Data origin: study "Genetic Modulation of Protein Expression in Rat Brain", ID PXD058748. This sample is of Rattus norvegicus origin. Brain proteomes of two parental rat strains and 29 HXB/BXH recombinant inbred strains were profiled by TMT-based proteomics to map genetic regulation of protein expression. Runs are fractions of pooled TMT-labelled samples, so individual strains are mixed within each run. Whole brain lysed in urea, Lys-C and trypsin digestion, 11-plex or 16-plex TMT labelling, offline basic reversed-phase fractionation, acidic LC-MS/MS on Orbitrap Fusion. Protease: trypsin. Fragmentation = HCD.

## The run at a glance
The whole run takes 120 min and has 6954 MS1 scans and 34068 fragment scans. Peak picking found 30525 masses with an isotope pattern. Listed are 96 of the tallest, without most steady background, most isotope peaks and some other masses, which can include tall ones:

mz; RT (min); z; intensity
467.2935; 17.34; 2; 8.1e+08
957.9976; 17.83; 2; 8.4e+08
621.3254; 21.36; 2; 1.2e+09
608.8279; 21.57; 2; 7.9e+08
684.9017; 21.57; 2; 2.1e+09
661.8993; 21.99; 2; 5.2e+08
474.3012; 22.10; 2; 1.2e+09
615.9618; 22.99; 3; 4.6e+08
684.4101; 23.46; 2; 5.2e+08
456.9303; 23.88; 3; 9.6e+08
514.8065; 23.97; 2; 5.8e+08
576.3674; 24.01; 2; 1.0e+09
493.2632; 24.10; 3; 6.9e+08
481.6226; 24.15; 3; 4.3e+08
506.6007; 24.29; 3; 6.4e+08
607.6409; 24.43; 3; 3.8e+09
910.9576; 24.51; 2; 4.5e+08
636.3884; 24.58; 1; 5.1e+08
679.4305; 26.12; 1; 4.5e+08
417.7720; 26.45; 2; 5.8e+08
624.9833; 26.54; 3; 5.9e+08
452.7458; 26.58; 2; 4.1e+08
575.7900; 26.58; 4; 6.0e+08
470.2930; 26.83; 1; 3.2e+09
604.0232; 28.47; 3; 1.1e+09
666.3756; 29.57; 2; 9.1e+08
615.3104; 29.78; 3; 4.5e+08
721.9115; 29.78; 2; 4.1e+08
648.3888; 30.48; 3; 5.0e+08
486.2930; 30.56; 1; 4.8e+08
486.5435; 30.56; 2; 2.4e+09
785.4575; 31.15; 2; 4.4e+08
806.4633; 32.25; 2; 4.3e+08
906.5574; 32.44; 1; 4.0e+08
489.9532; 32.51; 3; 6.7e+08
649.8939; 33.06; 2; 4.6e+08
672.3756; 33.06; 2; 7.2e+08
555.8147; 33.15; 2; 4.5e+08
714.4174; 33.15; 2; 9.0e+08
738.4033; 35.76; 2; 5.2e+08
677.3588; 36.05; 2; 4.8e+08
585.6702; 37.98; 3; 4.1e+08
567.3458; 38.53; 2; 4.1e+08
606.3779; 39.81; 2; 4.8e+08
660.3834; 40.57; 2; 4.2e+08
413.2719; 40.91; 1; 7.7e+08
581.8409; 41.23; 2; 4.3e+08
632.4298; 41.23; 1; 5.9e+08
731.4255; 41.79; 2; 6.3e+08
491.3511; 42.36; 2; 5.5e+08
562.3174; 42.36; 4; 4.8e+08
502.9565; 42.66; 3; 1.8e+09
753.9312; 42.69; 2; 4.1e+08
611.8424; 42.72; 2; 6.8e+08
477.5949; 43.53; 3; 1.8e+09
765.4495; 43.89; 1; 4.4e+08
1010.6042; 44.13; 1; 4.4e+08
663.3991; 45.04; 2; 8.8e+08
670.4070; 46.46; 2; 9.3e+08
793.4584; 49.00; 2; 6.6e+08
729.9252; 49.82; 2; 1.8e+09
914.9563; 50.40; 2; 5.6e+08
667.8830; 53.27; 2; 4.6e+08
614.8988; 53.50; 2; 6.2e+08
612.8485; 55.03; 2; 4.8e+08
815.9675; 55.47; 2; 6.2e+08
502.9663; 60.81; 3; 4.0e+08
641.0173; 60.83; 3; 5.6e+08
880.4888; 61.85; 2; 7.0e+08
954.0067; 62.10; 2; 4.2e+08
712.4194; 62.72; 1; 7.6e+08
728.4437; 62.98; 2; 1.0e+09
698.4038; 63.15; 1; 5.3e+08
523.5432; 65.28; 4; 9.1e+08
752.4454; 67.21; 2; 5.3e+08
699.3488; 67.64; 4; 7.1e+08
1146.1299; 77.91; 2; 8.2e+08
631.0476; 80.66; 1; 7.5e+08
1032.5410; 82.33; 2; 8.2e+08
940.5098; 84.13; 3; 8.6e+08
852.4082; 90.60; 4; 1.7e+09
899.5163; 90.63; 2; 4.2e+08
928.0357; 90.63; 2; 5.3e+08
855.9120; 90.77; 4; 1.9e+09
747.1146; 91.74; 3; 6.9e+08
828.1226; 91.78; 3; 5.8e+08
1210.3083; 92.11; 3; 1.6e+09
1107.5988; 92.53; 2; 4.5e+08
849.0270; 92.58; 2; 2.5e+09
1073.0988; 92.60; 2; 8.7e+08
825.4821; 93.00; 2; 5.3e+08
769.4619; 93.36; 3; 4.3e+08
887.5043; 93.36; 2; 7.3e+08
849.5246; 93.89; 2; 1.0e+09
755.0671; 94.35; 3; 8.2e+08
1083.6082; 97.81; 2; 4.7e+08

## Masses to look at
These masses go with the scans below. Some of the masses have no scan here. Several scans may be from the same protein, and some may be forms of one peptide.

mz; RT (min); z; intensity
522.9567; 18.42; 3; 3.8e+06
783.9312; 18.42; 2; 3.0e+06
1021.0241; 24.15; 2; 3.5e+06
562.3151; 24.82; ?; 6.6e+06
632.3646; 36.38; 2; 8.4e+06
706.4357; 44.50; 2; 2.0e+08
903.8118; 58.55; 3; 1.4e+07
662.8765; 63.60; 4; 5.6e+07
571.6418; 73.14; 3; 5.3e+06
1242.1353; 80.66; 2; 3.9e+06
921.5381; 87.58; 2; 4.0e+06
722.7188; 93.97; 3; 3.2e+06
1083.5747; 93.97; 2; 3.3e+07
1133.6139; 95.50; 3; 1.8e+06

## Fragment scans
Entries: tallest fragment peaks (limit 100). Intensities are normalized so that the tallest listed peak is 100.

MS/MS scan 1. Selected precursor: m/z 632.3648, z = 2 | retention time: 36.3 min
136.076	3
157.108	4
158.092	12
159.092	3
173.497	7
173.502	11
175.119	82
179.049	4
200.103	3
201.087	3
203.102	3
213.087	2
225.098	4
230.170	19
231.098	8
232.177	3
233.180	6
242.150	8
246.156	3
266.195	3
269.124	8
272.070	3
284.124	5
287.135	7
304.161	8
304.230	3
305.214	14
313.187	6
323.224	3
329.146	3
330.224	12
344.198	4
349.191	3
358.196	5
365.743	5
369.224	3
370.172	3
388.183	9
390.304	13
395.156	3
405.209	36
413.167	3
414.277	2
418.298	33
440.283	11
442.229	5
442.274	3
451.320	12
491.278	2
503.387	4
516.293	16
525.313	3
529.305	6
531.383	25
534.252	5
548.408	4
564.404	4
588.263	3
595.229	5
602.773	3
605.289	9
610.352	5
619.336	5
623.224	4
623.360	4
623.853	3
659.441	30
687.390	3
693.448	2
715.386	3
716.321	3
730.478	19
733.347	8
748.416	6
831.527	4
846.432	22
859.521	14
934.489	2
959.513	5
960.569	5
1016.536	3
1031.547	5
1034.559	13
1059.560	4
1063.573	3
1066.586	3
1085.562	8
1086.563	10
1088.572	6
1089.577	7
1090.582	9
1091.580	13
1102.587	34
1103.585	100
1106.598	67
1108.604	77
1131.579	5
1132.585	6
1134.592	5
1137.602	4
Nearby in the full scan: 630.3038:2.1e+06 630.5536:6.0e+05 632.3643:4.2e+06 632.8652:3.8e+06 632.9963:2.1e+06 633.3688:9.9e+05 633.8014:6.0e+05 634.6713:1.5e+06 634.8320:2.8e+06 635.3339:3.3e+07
Matched peaks: 157.108 (y1-H2O) | 158.092 (y1-NH3) | 175.119 (y1) | 287.135 (y2-NH3) | 304.161 (y2) | 305.214 (cleaved tag) | 313.187 (internal LQA) | 329.146 (internal QAE) | 388.183 (y3-NH3) | 390.304 (a1) | 405.209 (y3) | 418.298 (b1) | 442.229 (internal LQAE) | 503.387 (a2) | 531.383 (b2) | 534.252 (y4) | 588.263 (y5-NH3) | 605.289 (y5) | 623.360 (precursor-H2O^2) | 623.853 (precursor-NH3^2) | 659.441 (b3) | 716.321 (y6-NH3) | 730.478 (b4) | 733.347 (y6) | 831.527 (a5) | 846.432 (y7) | 859.521 (b5) | 960.569 (b6)
Putative peptide: (tmtpro)-LLQAETER
Certainty: secure, 99%
From: Disks large-associated protein 4 (Dlgap4, P97839)

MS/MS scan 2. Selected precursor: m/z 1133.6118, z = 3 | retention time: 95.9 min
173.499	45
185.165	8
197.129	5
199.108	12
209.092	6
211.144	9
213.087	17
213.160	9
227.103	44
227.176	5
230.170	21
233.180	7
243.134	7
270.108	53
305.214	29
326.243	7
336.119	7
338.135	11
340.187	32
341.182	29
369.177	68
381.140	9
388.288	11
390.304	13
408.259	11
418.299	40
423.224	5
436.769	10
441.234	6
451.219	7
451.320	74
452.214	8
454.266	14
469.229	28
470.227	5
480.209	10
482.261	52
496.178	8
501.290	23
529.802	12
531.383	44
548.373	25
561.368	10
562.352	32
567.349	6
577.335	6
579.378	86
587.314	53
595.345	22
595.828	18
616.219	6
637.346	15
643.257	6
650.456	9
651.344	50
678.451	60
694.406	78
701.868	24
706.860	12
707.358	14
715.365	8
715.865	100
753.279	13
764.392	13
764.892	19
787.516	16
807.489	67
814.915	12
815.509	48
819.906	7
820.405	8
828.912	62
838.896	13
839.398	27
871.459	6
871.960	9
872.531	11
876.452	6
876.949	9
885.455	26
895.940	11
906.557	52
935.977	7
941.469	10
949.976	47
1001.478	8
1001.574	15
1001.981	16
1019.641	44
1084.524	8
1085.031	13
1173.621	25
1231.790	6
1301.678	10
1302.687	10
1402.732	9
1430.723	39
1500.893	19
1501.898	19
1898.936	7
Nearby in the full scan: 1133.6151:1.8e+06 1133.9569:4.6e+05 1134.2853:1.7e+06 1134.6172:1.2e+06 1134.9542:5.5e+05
Matched peaks: 185.165 (internal VI-CO) | 199.108 (internal EP-CO) | 209.092 (internal EP-H2O) | 213.160 (internal VI) | 227.103 (internal EP) | 227.176 (internal II) | 243.134 (internal EL) | 270.108 (internal PGD) | 305.214 (cleaved tag) | 326.243 (internal VII) | 340.187 (internal PEL) | 369.177 (internal PGDV) | 390.304 (a1) | 408.259 (b4^2) | 418.299 (b1) | 436.769 (b5^2) | 451.320 (y1) | 469.229 (internal EPEL) | 482.261 (internal PGDVI) | 501.290 (b6^2) | 529.802 (b7^2) | 531.383 (b2) | 561.368 (y2-H2O) | 562.352 (y2-NH3) | 579.378 (y2) | 587.314 (b8^2) | 595.345 (internal PGDVII) | 650.456 (a3) | 651.344 (b9^2) | 678.451 (b3) | 694.406 (y3) | 706.860 (b10-H2O^2) | 707.358 (b10-NH3^2) | 715.865 (b10^2) | 764.392 (b11^2) | 764.892 (b11^2+i) | 787.516 (a4) | 807.489 (y4) | 815.509 (b4) | 819.906 (b12-H2O^2) | 820.405 (b12-NH3^2) | 828.912 (b12^2) | 872.531 (b5) | 876.452 (b13-H2O^2) | 876.949 (b13-NH3^2) | 885.455 (b13^2) | 906.557 (y5) | 941.469 (b14-NH3^2) | 949.976 (b14^2) | 1001.574 (b6) | 1019.641 (y6) | 1084.524 (b17^2) | 1085.031 (b17^2+i) | 1173.621 (b8) | 1231.790 (y8) | 1301.678 (b9) | 1302.687 (b9+i) | 1402.732 (a10) | 1430.723 (b10) | 1500.893 (y11) | 1501.898 (y11+i) | 1898.936 (b14)
Putative peptide: (tmtpro)-ILFHGEGDQEPELEPGDVIIVLDQK(tmtpro)
Certainty: secure, 99%
From: DnaJ (Hsp40) homolog, subfamily A, member 4 (Dnaja4, Q4QR73)

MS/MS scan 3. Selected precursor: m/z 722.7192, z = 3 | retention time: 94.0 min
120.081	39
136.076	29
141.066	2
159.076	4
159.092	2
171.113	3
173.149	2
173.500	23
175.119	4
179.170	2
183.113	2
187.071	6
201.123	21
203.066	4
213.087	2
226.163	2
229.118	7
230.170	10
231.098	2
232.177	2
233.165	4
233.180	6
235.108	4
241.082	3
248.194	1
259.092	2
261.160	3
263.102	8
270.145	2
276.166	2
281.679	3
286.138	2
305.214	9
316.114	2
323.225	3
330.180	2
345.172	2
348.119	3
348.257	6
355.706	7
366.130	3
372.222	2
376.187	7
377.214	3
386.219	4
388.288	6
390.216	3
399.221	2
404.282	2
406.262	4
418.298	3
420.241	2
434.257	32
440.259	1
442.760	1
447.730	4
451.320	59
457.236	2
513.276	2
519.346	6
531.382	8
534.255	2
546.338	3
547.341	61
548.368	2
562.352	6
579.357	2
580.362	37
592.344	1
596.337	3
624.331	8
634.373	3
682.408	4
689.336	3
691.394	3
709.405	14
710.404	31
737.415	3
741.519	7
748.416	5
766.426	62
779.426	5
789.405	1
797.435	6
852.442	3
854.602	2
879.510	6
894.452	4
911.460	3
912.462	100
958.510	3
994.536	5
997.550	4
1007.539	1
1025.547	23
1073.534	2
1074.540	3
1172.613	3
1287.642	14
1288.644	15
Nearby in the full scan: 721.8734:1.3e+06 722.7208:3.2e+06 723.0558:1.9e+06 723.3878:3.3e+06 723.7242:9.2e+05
Matched peaks: 120.081 (imm. F) | 136.076 (imm. Y) | 159.076 (internal GE-CO) | 171.113 (internal IG) | 187.071 (internal GE) | 201.123 (internal DL-CO) | 203.066 (internal SD) | 226.163 (y1^2) | 229.118 (internal DL) | 231.098 (internal EE-CO) | 233.165 (internal LF-CO) | 235.108 (internal FD-CO) | 241.082 (internal EE-H2O) | 259.092 (internal EE) | 261.160 (internal LF) | 263.102 (internal FD) | 281.679 (y2-H2O^2) | 286.138 (internal DIG) | 305.214 (cleaved tag) | 316.114 (internal GEE) | 348.119 (internal YSD-H2O) | 366.130 (internal YSD) | 376.187 (internal DLF) | 406.262 (a1) | 434.257 (b1) | 440.259 (y5^2) | 451.320 (y1) | 519.346 (a2) | 547.341 (b2) | 562.352 (y2-H2O) | 580.362 (y2) | 682.408 (a3) | 691.394 (y3-H2O) | 709.405 (y3) | 710.404 (b3) | 748.416 (y4-H2O) | 766.426 (y4) | 779.426 (b4-H2O) | 797.435 (b4) | 879.510 (y5) | 894.452 (b5-H2O) | 912.462 (b5) | 994.536 (y6) | 997.550 (a6) | 1007.539 (b6-H2O) | 1025.547 (b6) | 1172.613 (b7) | 1287.642 (b8) | 1288.644 (b8+i)
Putative peptide: (tmtpro)-ELYSDLFDIGEEK(tmtpro)
Certainty: secure, 99%
From: cAMP and cAMP-inhibited cGMP 3',5'-cyclic phosphodiesterase 10A (Pde10a, Q9QYJ6)

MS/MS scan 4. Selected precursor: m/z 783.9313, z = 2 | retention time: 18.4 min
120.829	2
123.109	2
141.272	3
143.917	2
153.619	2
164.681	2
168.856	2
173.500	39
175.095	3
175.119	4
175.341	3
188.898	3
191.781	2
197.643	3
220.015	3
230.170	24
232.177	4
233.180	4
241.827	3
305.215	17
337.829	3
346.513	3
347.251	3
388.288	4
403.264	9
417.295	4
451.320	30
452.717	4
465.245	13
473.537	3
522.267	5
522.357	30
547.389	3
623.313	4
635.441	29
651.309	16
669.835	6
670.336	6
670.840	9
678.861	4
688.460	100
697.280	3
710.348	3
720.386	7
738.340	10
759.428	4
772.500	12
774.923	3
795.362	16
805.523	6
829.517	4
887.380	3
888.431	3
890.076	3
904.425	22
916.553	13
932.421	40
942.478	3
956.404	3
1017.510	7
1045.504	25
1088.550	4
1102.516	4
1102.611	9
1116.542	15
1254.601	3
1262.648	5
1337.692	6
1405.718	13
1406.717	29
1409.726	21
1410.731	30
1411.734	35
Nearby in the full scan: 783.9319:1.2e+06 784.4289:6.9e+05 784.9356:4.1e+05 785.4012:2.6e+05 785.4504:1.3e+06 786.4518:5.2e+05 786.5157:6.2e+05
Matched peaks: 305.215 (cleaved tag) | 451.320 (y1) | 465.245 (b1) | 522.267 (b2) | 522.357 (y2) | 623.313 (a3) | 635.441 (y3) | 651.309 (b3) | 710.348 (a4) | 738.340 (b4) | 772.500 (y4) | 774.923 (precursor-H2O^2) | 795.362 (b5) | 829.517 (y5) | 904.425 (a6) | 916.553 (y6) | 932.421 (b6) | 1017.510 (a7) | 1045.504 (b7) | 1088.550 (a8) | 1102.611 (y8) | 1116.542 (b8)
Putative peptide: (tmtpro)-C(cam)GESGHLAK(tmtpro)
Certainty: secure, 99%
From: CCHC-type zinc finger nucleic acid binding protein (Cnbp, P62634)

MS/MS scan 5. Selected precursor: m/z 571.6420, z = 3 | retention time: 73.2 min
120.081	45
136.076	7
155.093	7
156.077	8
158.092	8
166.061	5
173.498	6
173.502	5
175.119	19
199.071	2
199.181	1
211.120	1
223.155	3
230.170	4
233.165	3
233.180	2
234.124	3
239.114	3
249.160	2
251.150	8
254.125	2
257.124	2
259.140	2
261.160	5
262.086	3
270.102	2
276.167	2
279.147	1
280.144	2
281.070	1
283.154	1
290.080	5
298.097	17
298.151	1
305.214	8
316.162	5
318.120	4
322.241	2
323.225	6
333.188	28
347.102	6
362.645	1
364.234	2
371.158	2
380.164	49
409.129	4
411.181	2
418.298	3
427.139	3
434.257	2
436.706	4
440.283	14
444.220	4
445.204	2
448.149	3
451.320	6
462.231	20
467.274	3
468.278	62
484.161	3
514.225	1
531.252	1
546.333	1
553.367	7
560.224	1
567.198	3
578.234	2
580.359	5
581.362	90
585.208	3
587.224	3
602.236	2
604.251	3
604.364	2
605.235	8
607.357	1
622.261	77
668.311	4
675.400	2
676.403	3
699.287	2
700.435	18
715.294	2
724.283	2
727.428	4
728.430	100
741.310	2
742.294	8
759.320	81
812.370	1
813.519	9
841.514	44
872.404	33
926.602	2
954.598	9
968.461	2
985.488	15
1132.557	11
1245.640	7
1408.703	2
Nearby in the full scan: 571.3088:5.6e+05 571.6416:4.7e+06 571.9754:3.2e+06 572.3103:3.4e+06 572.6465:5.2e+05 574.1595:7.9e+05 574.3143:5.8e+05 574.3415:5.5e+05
Matched peaks: 120.081 (imm. F) | 136.076 (imm. Y) | 158.092 (y1-NH3) | 175.119 (y1) | 223.155 (internal IH-CO) | 233.165 (internal LF-CO) | 251.150 (internal IH) | 259.140 (y2-NH3) | 261.160 (internal LF) | 262.086 (internal C(cam)E-CO) | 270.102 (internal HC(cam)-CO) | 276.167 (y2) | 290.080 (internal C(cam)E) | 298.097 (internal HC(cam)) | 305.214 (cleaved tag) | 316.162 (y3-NH3) | 333.188 (y3) | 347.102 (internal C(cam)EG) | 364.234 (internal LIH) | 371.158 (y6-H2O^2) | 380.164 (y6^2) | 409.129 (internal HC(cam)E-H2O) | 411.181 (internal IHC(cam)) | 427.139 (internal HC(cam)E) | 436.706 (y7^2) | 440.283 (a1) | 444.220 (y4-H2O) | 445.204 (y4-NH3) | 448.149 (internal C(cam)EGT) | 462.231 (y4) | 468.278 (b1) | 484.161 (internal HC(cam)EG) | 546.333 (b6^2) | 553.367 (a2) | 581.362 (b2) | 604.251 (y5-H2O) | 605.235 (y5-NH3) | 622.261 (y5) | 700.435 (a3) | 728.430 (b3) | 741.310 (y6-H2O) | 742.294 (y6-NH3) | 759.320 (y6) | 813.519 (a4) | 841.514 (b4) | 872.404 (y7) | 926.602 (a5) | 954.598 (b5) | 968.461 (y8-NH3) | 985.488 (y8) | 1132.557 (y9) | 1245.640 (y10)
Putative peptide: (tmtpro)-YLFLIHC(cam)EGTR
Certainty: secure, 99%
From: 1-acyl-sn-glycerol-3-phosphate acyltransferase delta (Agpat4, Q924S1)

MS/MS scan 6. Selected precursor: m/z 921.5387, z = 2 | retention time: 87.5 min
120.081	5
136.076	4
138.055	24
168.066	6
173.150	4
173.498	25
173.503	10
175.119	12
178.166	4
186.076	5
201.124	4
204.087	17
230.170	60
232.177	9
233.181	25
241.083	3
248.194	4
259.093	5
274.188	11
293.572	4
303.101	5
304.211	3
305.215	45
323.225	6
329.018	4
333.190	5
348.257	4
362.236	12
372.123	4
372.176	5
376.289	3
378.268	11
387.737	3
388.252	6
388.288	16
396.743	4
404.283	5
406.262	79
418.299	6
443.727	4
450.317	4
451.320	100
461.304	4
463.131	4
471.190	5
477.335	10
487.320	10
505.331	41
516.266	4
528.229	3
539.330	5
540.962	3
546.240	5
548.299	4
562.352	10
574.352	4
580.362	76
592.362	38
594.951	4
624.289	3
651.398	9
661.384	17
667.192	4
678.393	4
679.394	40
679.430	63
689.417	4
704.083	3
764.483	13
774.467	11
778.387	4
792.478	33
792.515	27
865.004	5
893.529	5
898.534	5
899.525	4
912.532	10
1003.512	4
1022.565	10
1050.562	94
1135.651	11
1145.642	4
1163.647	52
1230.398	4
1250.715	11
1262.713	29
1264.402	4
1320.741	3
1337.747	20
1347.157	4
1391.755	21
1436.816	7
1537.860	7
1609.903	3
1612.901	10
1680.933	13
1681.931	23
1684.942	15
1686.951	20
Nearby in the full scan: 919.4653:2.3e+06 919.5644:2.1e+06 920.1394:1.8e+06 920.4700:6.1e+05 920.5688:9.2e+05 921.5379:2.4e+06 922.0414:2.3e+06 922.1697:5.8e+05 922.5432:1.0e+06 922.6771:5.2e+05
Matched peaks: 201.124 (internal SL) | 241.083 (internal EE-H2O) | 259.093 (internal EE) | 305.215 (cleaved tag) | 372.176 (internal LEE) | 378.268 (a1) | 406.262 (b1) | 451.320 (y1) | 477.335 (a2) | 487.320 (b2-H2O) | 505.331 (b2) | 562.352 (y2-H2O) | 574.352 (b3-H2O) | 580.362 (y2) | 592.362 (b3) | 651.398 (a4) | 661.384 (b4-H2O) | 679.394 (b4) | 679.430 (y3) | 764.483 (a5) | 774.467 (b5-H2O) | 792.478 (b5) | 792.515 (y4) | 912.532 (precursor-H2O^2) | 1022.565 (a7) | 1050.562 (b7) | 1135.651 (a8) | 1145.642 (b8-H2O) | 1163.647 (b8) | 1250.715 (y8) | 1262.713 (b9) | 1337.747 (y9) | 1391.755 (b10) | 1436.816 (y10)
Putative peptide: (tmtpro)-TVSSLEEIVEK(tmtpro)
Certainty: secure, 99%
From: Transmembrane protein 192 (Tmem192, Q5U1Y0)

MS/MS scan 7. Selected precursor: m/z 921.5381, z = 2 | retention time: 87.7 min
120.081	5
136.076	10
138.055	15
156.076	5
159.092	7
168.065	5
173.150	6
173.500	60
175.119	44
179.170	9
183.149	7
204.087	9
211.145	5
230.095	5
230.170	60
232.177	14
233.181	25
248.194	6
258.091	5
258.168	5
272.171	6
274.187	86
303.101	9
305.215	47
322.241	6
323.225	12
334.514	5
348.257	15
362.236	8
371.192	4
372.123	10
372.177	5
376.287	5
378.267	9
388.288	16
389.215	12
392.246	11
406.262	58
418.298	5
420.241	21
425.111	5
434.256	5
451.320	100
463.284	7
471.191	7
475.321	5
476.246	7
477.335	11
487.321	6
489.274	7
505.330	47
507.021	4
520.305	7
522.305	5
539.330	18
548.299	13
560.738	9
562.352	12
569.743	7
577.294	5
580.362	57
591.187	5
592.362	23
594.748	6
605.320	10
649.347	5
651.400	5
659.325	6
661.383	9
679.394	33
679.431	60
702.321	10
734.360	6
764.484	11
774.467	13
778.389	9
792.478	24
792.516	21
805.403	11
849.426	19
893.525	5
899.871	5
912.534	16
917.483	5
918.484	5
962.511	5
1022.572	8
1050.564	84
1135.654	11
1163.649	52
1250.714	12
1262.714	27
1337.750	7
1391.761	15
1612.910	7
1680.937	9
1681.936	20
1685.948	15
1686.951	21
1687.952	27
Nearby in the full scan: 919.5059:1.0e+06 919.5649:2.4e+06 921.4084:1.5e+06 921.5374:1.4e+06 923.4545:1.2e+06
Same precursor as scan 6 and at about the same time. The peaks in common include that scan's b9, b10, y1, y2, y3, y4, y8 and y9.
Matched peaks: 305.215 (cleaved tag) | 372.177 (internal LEE) | 378.267 (a1) | 406.262 (b1) | 451.320 (y1) | 477.335 (a2) | 487.321 (b2-H2O) | 505.330 (b2) | 562.352 (y2-H2O) | 580.362 (y2) | 592.362 (b3) | 651.400 (a4) | 661.383 (b4-H2O) | 679.394 (b4) | 679.431 (y3) | 764.484 (a5) | 774.467 (b5-H2O) | 792.478 (b5) | 792.516 (y4) | 912.534 (precursor-H2O^2) | 1022.572 (a7) | 1050.564 (b7) | 1135.654 (a8) | 1163.649 (b8) | 1250.714 (y8) | 1262.714 (b9) | 1337.750 (y9) | 1391.761 (b10)
Putative peptide: (tmtpro)-TVSSLEEIVEK(tmtpro)
Certainty: secure, 99%
From: Transmembrane protein 192 (Tmem192, Q5U1Y0)

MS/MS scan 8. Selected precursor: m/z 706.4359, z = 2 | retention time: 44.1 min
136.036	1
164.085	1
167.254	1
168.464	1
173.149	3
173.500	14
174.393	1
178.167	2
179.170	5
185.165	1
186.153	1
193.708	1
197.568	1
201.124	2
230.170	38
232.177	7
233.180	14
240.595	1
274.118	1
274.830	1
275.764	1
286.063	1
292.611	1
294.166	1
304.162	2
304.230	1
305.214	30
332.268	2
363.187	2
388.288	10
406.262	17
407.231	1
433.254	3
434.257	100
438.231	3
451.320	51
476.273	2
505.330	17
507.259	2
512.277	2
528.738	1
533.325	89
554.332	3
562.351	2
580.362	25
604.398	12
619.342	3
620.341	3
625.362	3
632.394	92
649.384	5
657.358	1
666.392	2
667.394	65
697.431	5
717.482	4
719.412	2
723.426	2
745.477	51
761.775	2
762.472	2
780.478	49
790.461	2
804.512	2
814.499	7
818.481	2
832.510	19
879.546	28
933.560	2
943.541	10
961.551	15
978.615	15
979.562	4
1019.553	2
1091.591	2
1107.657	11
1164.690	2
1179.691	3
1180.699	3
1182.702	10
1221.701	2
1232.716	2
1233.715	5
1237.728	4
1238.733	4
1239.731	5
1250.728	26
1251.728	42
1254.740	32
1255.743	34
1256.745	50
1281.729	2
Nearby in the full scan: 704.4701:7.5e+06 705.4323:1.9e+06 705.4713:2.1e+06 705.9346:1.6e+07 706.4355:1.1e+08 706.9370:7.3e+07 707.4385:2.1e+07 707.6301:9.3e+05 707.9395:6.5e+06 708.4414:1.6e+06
Matched peaks: 201.124 (internal LS) | 305.214 (cleaved tag) | 406.262 (a1) | 434.257 (b1) | 451.320 (y1) | 505.330 (a2) | 533.325 (b2) | 562.351 (y2-H2O) | 580.362 (y2) | 604.398 (a3) | 632.394 (b3) | 649.384 (y3-H2O) | 667.394 (y3) | 697.431 (precursor-H2O^2) | 717.482 (a4) | 745.477 (b4) | 762.472 (y4-H2O) | 780.478 (y4) | 804.512 (a5) | 814.499 (b5-H2O) | 832.510 (b5) | 879.546 (y5) | 933.560 (a6) | 943.541 (b6-H2O) | 961.551 (b6) | 978.615 (y6)
Putative peptide: (tmtpro)-EVVLSEK(tmtpro)
Certainty: probable, 85%

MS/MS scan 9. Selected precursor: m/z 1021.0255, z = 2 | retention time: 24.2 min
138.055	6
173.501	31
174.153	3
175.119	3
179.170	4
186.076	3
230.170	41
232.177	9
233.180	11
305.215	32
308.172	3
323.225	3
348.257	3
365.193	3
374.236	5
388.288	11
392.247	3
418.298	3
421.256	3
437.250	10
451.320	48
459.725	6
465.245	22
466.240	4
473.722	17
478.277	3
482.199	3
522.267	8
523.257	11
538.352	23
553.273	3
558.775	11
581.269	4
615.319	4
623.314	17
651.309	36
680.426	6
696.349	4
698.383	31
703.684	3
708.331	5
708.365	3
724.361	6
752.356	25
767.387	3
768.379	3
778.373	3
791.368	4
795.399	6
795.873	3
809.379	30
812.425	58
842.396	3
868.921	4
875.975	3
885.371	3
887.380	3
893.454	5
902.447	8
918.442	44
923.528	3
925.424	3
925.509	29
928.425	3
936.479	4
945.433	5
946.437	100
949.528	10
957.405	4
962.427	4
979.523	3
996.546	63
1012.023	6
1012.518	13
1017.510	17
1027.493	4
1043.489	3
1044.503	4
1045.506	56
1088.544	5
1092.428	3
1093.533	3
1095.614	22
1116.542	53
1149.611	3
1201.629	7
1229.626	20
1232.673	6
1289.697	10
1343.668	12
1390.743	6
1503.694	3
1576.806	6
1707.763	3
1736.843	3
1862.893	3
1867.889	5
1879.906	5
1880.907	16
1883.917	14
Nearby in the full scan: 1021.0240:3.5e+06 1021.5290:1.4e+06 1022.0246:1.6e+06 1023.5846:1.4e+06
Matched peaks: 305.215 (cleaved tag) | 308.172 (internal HVA) | 365.193 (internal GHVA) | 421.256 (internal HVAI) | 437.250 (a1) | 451.320 (y1) | 465.245 (b1) | 473.722 (b6^2) | 522.267 (b2) | 523.257 (b7^2) | 538.352 (y2) | 558.775 (b8^2) | 615.319 (b9^2) | 623.314 (a3) | 651.309 (b3) | 698.383 (y3) | 724.361 (a4) | 752.356 (b4) | 791.368 (b5-H2O) | 795.399 (y4-NH3) | 795.873 (b12^2) | 809.379 (b5) | 812.425 (y4) | 918.442 (a6) | 925.509 (y5) | 928.425 (b6-H2O) | 946.437 (b6) | 979.523 (y6-NH3) | 996.546 (y6) | 1012.023 (precursor-H2O^2) | 1012.518 (precursor-NH3^2) | 1017.510 (a7) | 1027.493 (b7-H2O) | 1045.506 (b7) | 1088.544 (a8) | 1095.614 (y7) | 1116.542 (b8) | 1201.629 (a9) | 1229.626 (b9) | 1232.673 (y8) | 1289.697 (y9) | 1343.668 (b10) | 1390.743 (y10) | 1503.694 (b11) | 1576.806 (y12)
Putative peptide: (tmtpro)-C(cam)GETGHVAINC(cam)SK(tmtpro)
Certainty: secure, 99%
From: CCHC-type zinc finger nucleic acid binding protein (Cnbp, P62634)

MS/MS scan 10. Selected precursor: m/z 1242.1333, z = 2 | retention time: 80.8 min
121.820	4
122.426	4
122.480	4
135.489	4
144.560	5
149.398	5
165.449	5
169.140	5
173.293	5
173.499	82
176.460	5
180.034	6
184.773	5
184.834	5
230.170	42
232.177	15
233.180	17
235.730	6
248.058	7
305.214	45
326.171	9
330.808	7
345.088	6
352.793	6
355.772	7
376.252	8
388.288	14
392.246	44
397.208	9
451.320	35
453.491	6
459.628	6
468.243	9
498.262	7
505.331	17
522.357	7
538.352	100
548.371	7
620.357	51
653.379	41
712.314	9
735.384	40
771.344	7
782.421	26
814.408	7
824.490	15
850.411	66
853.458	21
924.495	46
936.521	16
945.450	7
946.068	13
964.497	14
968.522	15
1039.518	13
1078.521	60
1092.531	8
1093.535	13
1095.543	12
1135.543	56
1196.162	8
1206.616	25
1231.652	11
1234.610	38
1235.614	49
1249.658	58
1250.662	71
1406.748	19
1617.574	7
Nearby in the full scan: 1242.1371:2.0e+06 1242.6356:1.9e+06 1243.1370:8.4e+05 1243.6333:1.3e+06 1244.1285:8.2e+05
Matched peaks: 305.214 (cleaved tag) | 326.171 (internal PLD) | 392.246 (b1) | 397.208 (internal PLDA) | 451.320 (y1) | 468.243 (internal PLDAA) | 505.331 (b2) | 538.352 (y2) | 620.357 (b3) | 653.379 (y3) | 735.384 (b4) | 782.421 (y4) | 850.411 (b5) | 853.458 (y5) | 924.495 (y6) | 1039.518 (y7) | 1078.521 (b7) | 1135.543 (b8) | 1206.616 (a9) | 1231.652 (y9-H2O) | 1234.610 (b9) | 1235.614 (b9+i) | 1249.658 (y9) | 1250.662 (y9+i)
Putative peptide: (tmtpro)-SLDDDLDGVPLDAAEDSK(tmtpro)
Certainty: secure, 99%
From: U2 snRNP-associated SURP motif-containing protein (U2surp, A0A8I5ZXP5)

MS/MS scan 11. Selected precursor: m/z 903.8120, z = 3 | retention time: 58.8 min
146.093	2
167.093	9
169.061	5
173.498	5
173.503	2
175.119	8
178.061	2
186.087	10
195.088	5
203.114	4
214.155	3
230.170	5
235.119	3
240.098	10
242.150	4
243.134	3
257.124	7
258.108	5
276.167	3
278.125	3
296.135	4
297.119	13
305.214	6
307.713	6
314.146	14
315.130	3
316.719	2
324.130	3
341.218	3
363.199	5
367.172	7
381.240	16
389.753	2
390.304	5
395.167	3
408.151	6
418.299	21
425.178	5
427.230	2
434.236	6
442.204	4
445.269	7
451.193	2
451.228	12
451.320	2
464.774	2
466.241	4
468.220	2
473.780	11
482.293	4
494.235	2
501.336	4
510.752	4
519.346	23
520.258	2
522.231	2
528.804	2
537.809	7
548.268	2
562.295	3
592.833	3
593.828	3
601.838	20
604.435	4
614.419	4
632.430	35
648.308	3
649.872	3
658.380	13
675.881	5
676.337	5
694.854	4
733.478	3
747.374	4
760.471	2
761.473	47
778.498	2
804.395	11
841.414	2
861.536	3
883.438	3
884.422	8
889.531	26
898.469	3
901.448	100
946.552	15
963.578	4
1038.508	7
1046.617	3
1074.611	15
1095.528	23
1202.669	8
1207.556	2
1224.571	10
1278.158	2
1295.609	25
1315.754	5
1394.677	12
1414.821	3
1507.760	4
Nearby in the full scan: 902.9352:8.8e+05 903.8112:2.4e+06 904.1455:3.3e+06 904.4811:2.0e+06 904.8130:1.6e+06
Matched peaks: 167.093 (internal GH-CO) | 175.119 (y1) | 186.087 (internal QG) | 195.088 (internal GH) | 214.155 (internal QL-CO) | 235.119 (internal HP) | 240.098 (internal EQ-H2O) | 242.150 (internal QL) | 243.134 (internal LE) | 257.124 (internal QQ) | 258.108 (internal EQ) | 276.167 (y2) | 297.119 (internal EQG-H2O) | 305.214 (cleaved tag) | 314.146 (internal QGQ) | 315.130 (internal EQG) | 324.130 (internal EGH) | 341.218 (internal QLV) | 363.199 (y3) | 390.304 (a1) | 395.167 (internal AEGH) | 418.299 (b1) | 427.230 (internal GQQL) | 434.236 (y4) | 442.204 (internal QGQQ) | 451.228 (y9^2) | 468.220 (internal PGANQ) | 501.336 (b2-H2O) | 510.752 (y10-H2O^2) | 519.346 (b2) | 548.268 (y11^2) | 562.295 (y5) | 604.435 (a3) | 614.419 (b3-H2O) | 632.430 (b3) | 648.308 (y13^2) | 676.337 (y6) | 733.478 (a4) | 747.374 (y7) | 761.473 (b4) | 804.395 (y8) | 861.536 (a5) | 883.438 (y9-H2O) | 884.422 (y9-NH3) | 889.531 (b5) | 901.448 (y9) | 946.552 (b6) | 1038.508 (y10) | 1046.617 (a7) | 1074.611 (b7) | 1095.528 (y11) | 1202.669 (b8) | 1224.571 (y12) | 1295.609 (y13) | 1315.754 (b9) | 1394.677 (y14) | 1414.821 (b10) | 1507.760 (y15)
Putative peptide: (tmtpro)-LTLEQGQQLVAEGHPGANQASTR
Certainty: secure, 99%
From: Spectrin beta chain, non-erythrocytic 2 (Sptbn2, Q9QWN8)

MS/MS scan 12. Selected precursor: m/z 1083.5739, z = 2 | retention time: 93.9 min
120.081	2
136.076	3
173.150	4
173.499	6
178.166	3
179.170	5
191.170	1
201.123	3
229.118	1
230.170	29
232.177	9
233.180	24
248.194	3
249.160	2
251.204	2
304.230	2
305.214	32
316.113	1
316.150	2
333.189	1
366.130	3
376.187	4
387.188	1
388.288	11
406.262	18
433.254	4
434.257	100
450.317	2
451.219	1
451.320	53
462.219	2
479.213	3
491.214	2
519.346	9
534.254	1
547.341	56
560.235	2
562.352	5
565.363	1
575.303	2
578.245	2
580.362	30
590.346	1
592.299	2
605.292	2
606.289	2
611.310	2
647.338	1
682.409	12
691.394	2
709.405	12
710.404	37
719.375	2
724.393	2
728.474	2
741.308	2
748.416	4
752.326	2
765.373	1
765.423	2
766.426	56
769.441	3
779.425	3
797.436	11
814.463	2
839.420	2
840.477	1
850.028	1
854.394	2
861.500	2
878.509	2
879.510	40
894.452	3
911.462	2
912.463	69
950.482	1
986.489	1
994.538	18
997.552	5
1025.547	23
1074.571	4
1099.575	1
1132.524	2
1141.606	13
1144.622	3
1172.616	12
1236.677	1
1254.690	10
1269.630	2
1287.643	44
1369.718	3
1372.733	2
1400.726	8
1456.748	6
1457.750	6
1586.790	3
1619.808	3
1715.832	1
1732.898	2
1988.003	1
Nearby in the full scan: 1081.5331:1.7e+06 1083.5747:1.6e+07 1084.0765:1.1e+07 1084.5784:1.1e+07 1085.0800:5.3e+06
Same neutral mass as scan 3, at another charge and at about the same time. Recurring here: that scan's b7, b8, y1, y2, y3, y4, y5 and y6.
Matched peaks: 120.081 (imm. F) | 136.076 (imm. Y) | 201.123 (internal DL-CO) | 229.118 (internal DL) | 305.214 (cleaved tag) | 316.113 (internal GEE) | 316.150 (internal SDL) | 366.130 (internal YSD) | 376.187 (internal DLF) | 406.262 (a1) | 434.257 (b1) | 451.320 (y1) | 479.213 (internal LYSD) | 491.214 (internal DLFD) | 519.346 (a2) | 547.341 (b2) | 562.352 (y2-H2O) | 580.362 (y2) | 682.409 (a3) | 691.394 (y3-H2O) | 709.405 (y3) | 710.404 (b3) | 748.416 (y4-H2O) | 766.426 (y4) | 769.441 (a4) | 779.425 (b4-H2O) | 797.436 (b4) | 861.500 (y5-H2O) | 879.510 (y5) | 894.452 (b5-H2O) | 912.463 (b5) | 994.538 (y6) | 997.552 (a6) | 1025.547 (b6) | 1074.571 (precursor-H2O^2) | 1141.606 (y7) | 1144.622 (a7) | 1172.616 (b7) | 1236.677 (y8-H2O) | 1254.690 (y8) | 1269.630 (b8-H2O) | 1287.643 (b8) | 1369.718 (y9) | 1372.733 (a9) | 1400.726 (b9) | 1456.748 (y10) | 1457.750 (b10) | 1586.790 (b11) | 1619.808 (y11) | 1715.832 (b12) | 1732.898 (y12)
Putative peptide: (tmtpro)-ELYSDLFDIGEEK(tmtpro)
Certainty: secure, 99%
From: cAMP and cAMP-inhibited cGMP 3',5'-cyclic phosphodiesterase 10A (Pde10a, Q9QYJ6)

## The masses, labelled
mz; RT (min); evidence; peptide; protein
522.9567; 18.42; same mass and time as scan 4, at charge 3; (tmtpro)-C(cam)GESGHLAK(tmtpro); Cnbp
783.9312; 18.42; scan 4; (tmtpro)-C(cam)GESGHLAK(tmtpro); Cnbp
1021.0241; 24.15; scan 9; (tmtpro)-C(cam)GETGHVAINC(cam)SK(tmtpro); Cnbp
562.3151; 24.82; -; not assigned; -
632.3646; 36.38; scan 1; (tmtpro)-LLQAETER; Dlgap4
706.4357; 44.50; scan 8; (tmtpro)-EVVLSEK(tmtpro); -
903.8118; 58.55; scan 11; (tmtpro)-LTLEQGQQLVAEGHPGANQASTR; Sptbn2
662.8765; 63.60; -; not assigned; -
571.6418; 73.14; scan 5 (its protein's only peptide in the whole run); (tmtpro)-YLFLIHC(cam)EGTR; Agpat4 (rests on one peptide)
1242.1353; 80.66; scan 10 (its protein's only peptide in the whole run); (tmtpro)-SLDDDLDGVPLDAAEDSK(tmtpro); U2surp (rests on one peptide)
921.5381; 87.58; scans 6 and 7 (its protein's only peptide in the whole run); (tmtpro)-TVSSLEEIVEK(tmtpro); Tmem192 (rests on one peptide)
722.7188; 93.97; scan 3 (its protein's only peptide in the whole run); (tmtpro)-ELYSDLFDIGEEK(tmtpro); Pde10a (rests on one peptide)
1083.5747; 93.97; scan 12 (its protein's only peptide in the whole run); (tmtpro)-ELYSDLFDIGEEK(tmtpro); Pde10a (rests on one peptide)
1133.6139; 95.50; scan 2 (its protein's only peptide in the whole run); (tmtpro)-ILFHGEGDQEPELEPGDVIIVLDQK(tmtpro); Dnaja4 (rests on one peptide)

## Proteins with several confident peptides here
- Scans 4 and 9: 2 peptides of CCHC-type zinc finger nucleic acid binding protein (Cnbp, P62634). These scans cover residues 57-65 and 140-152 of its 177 residues.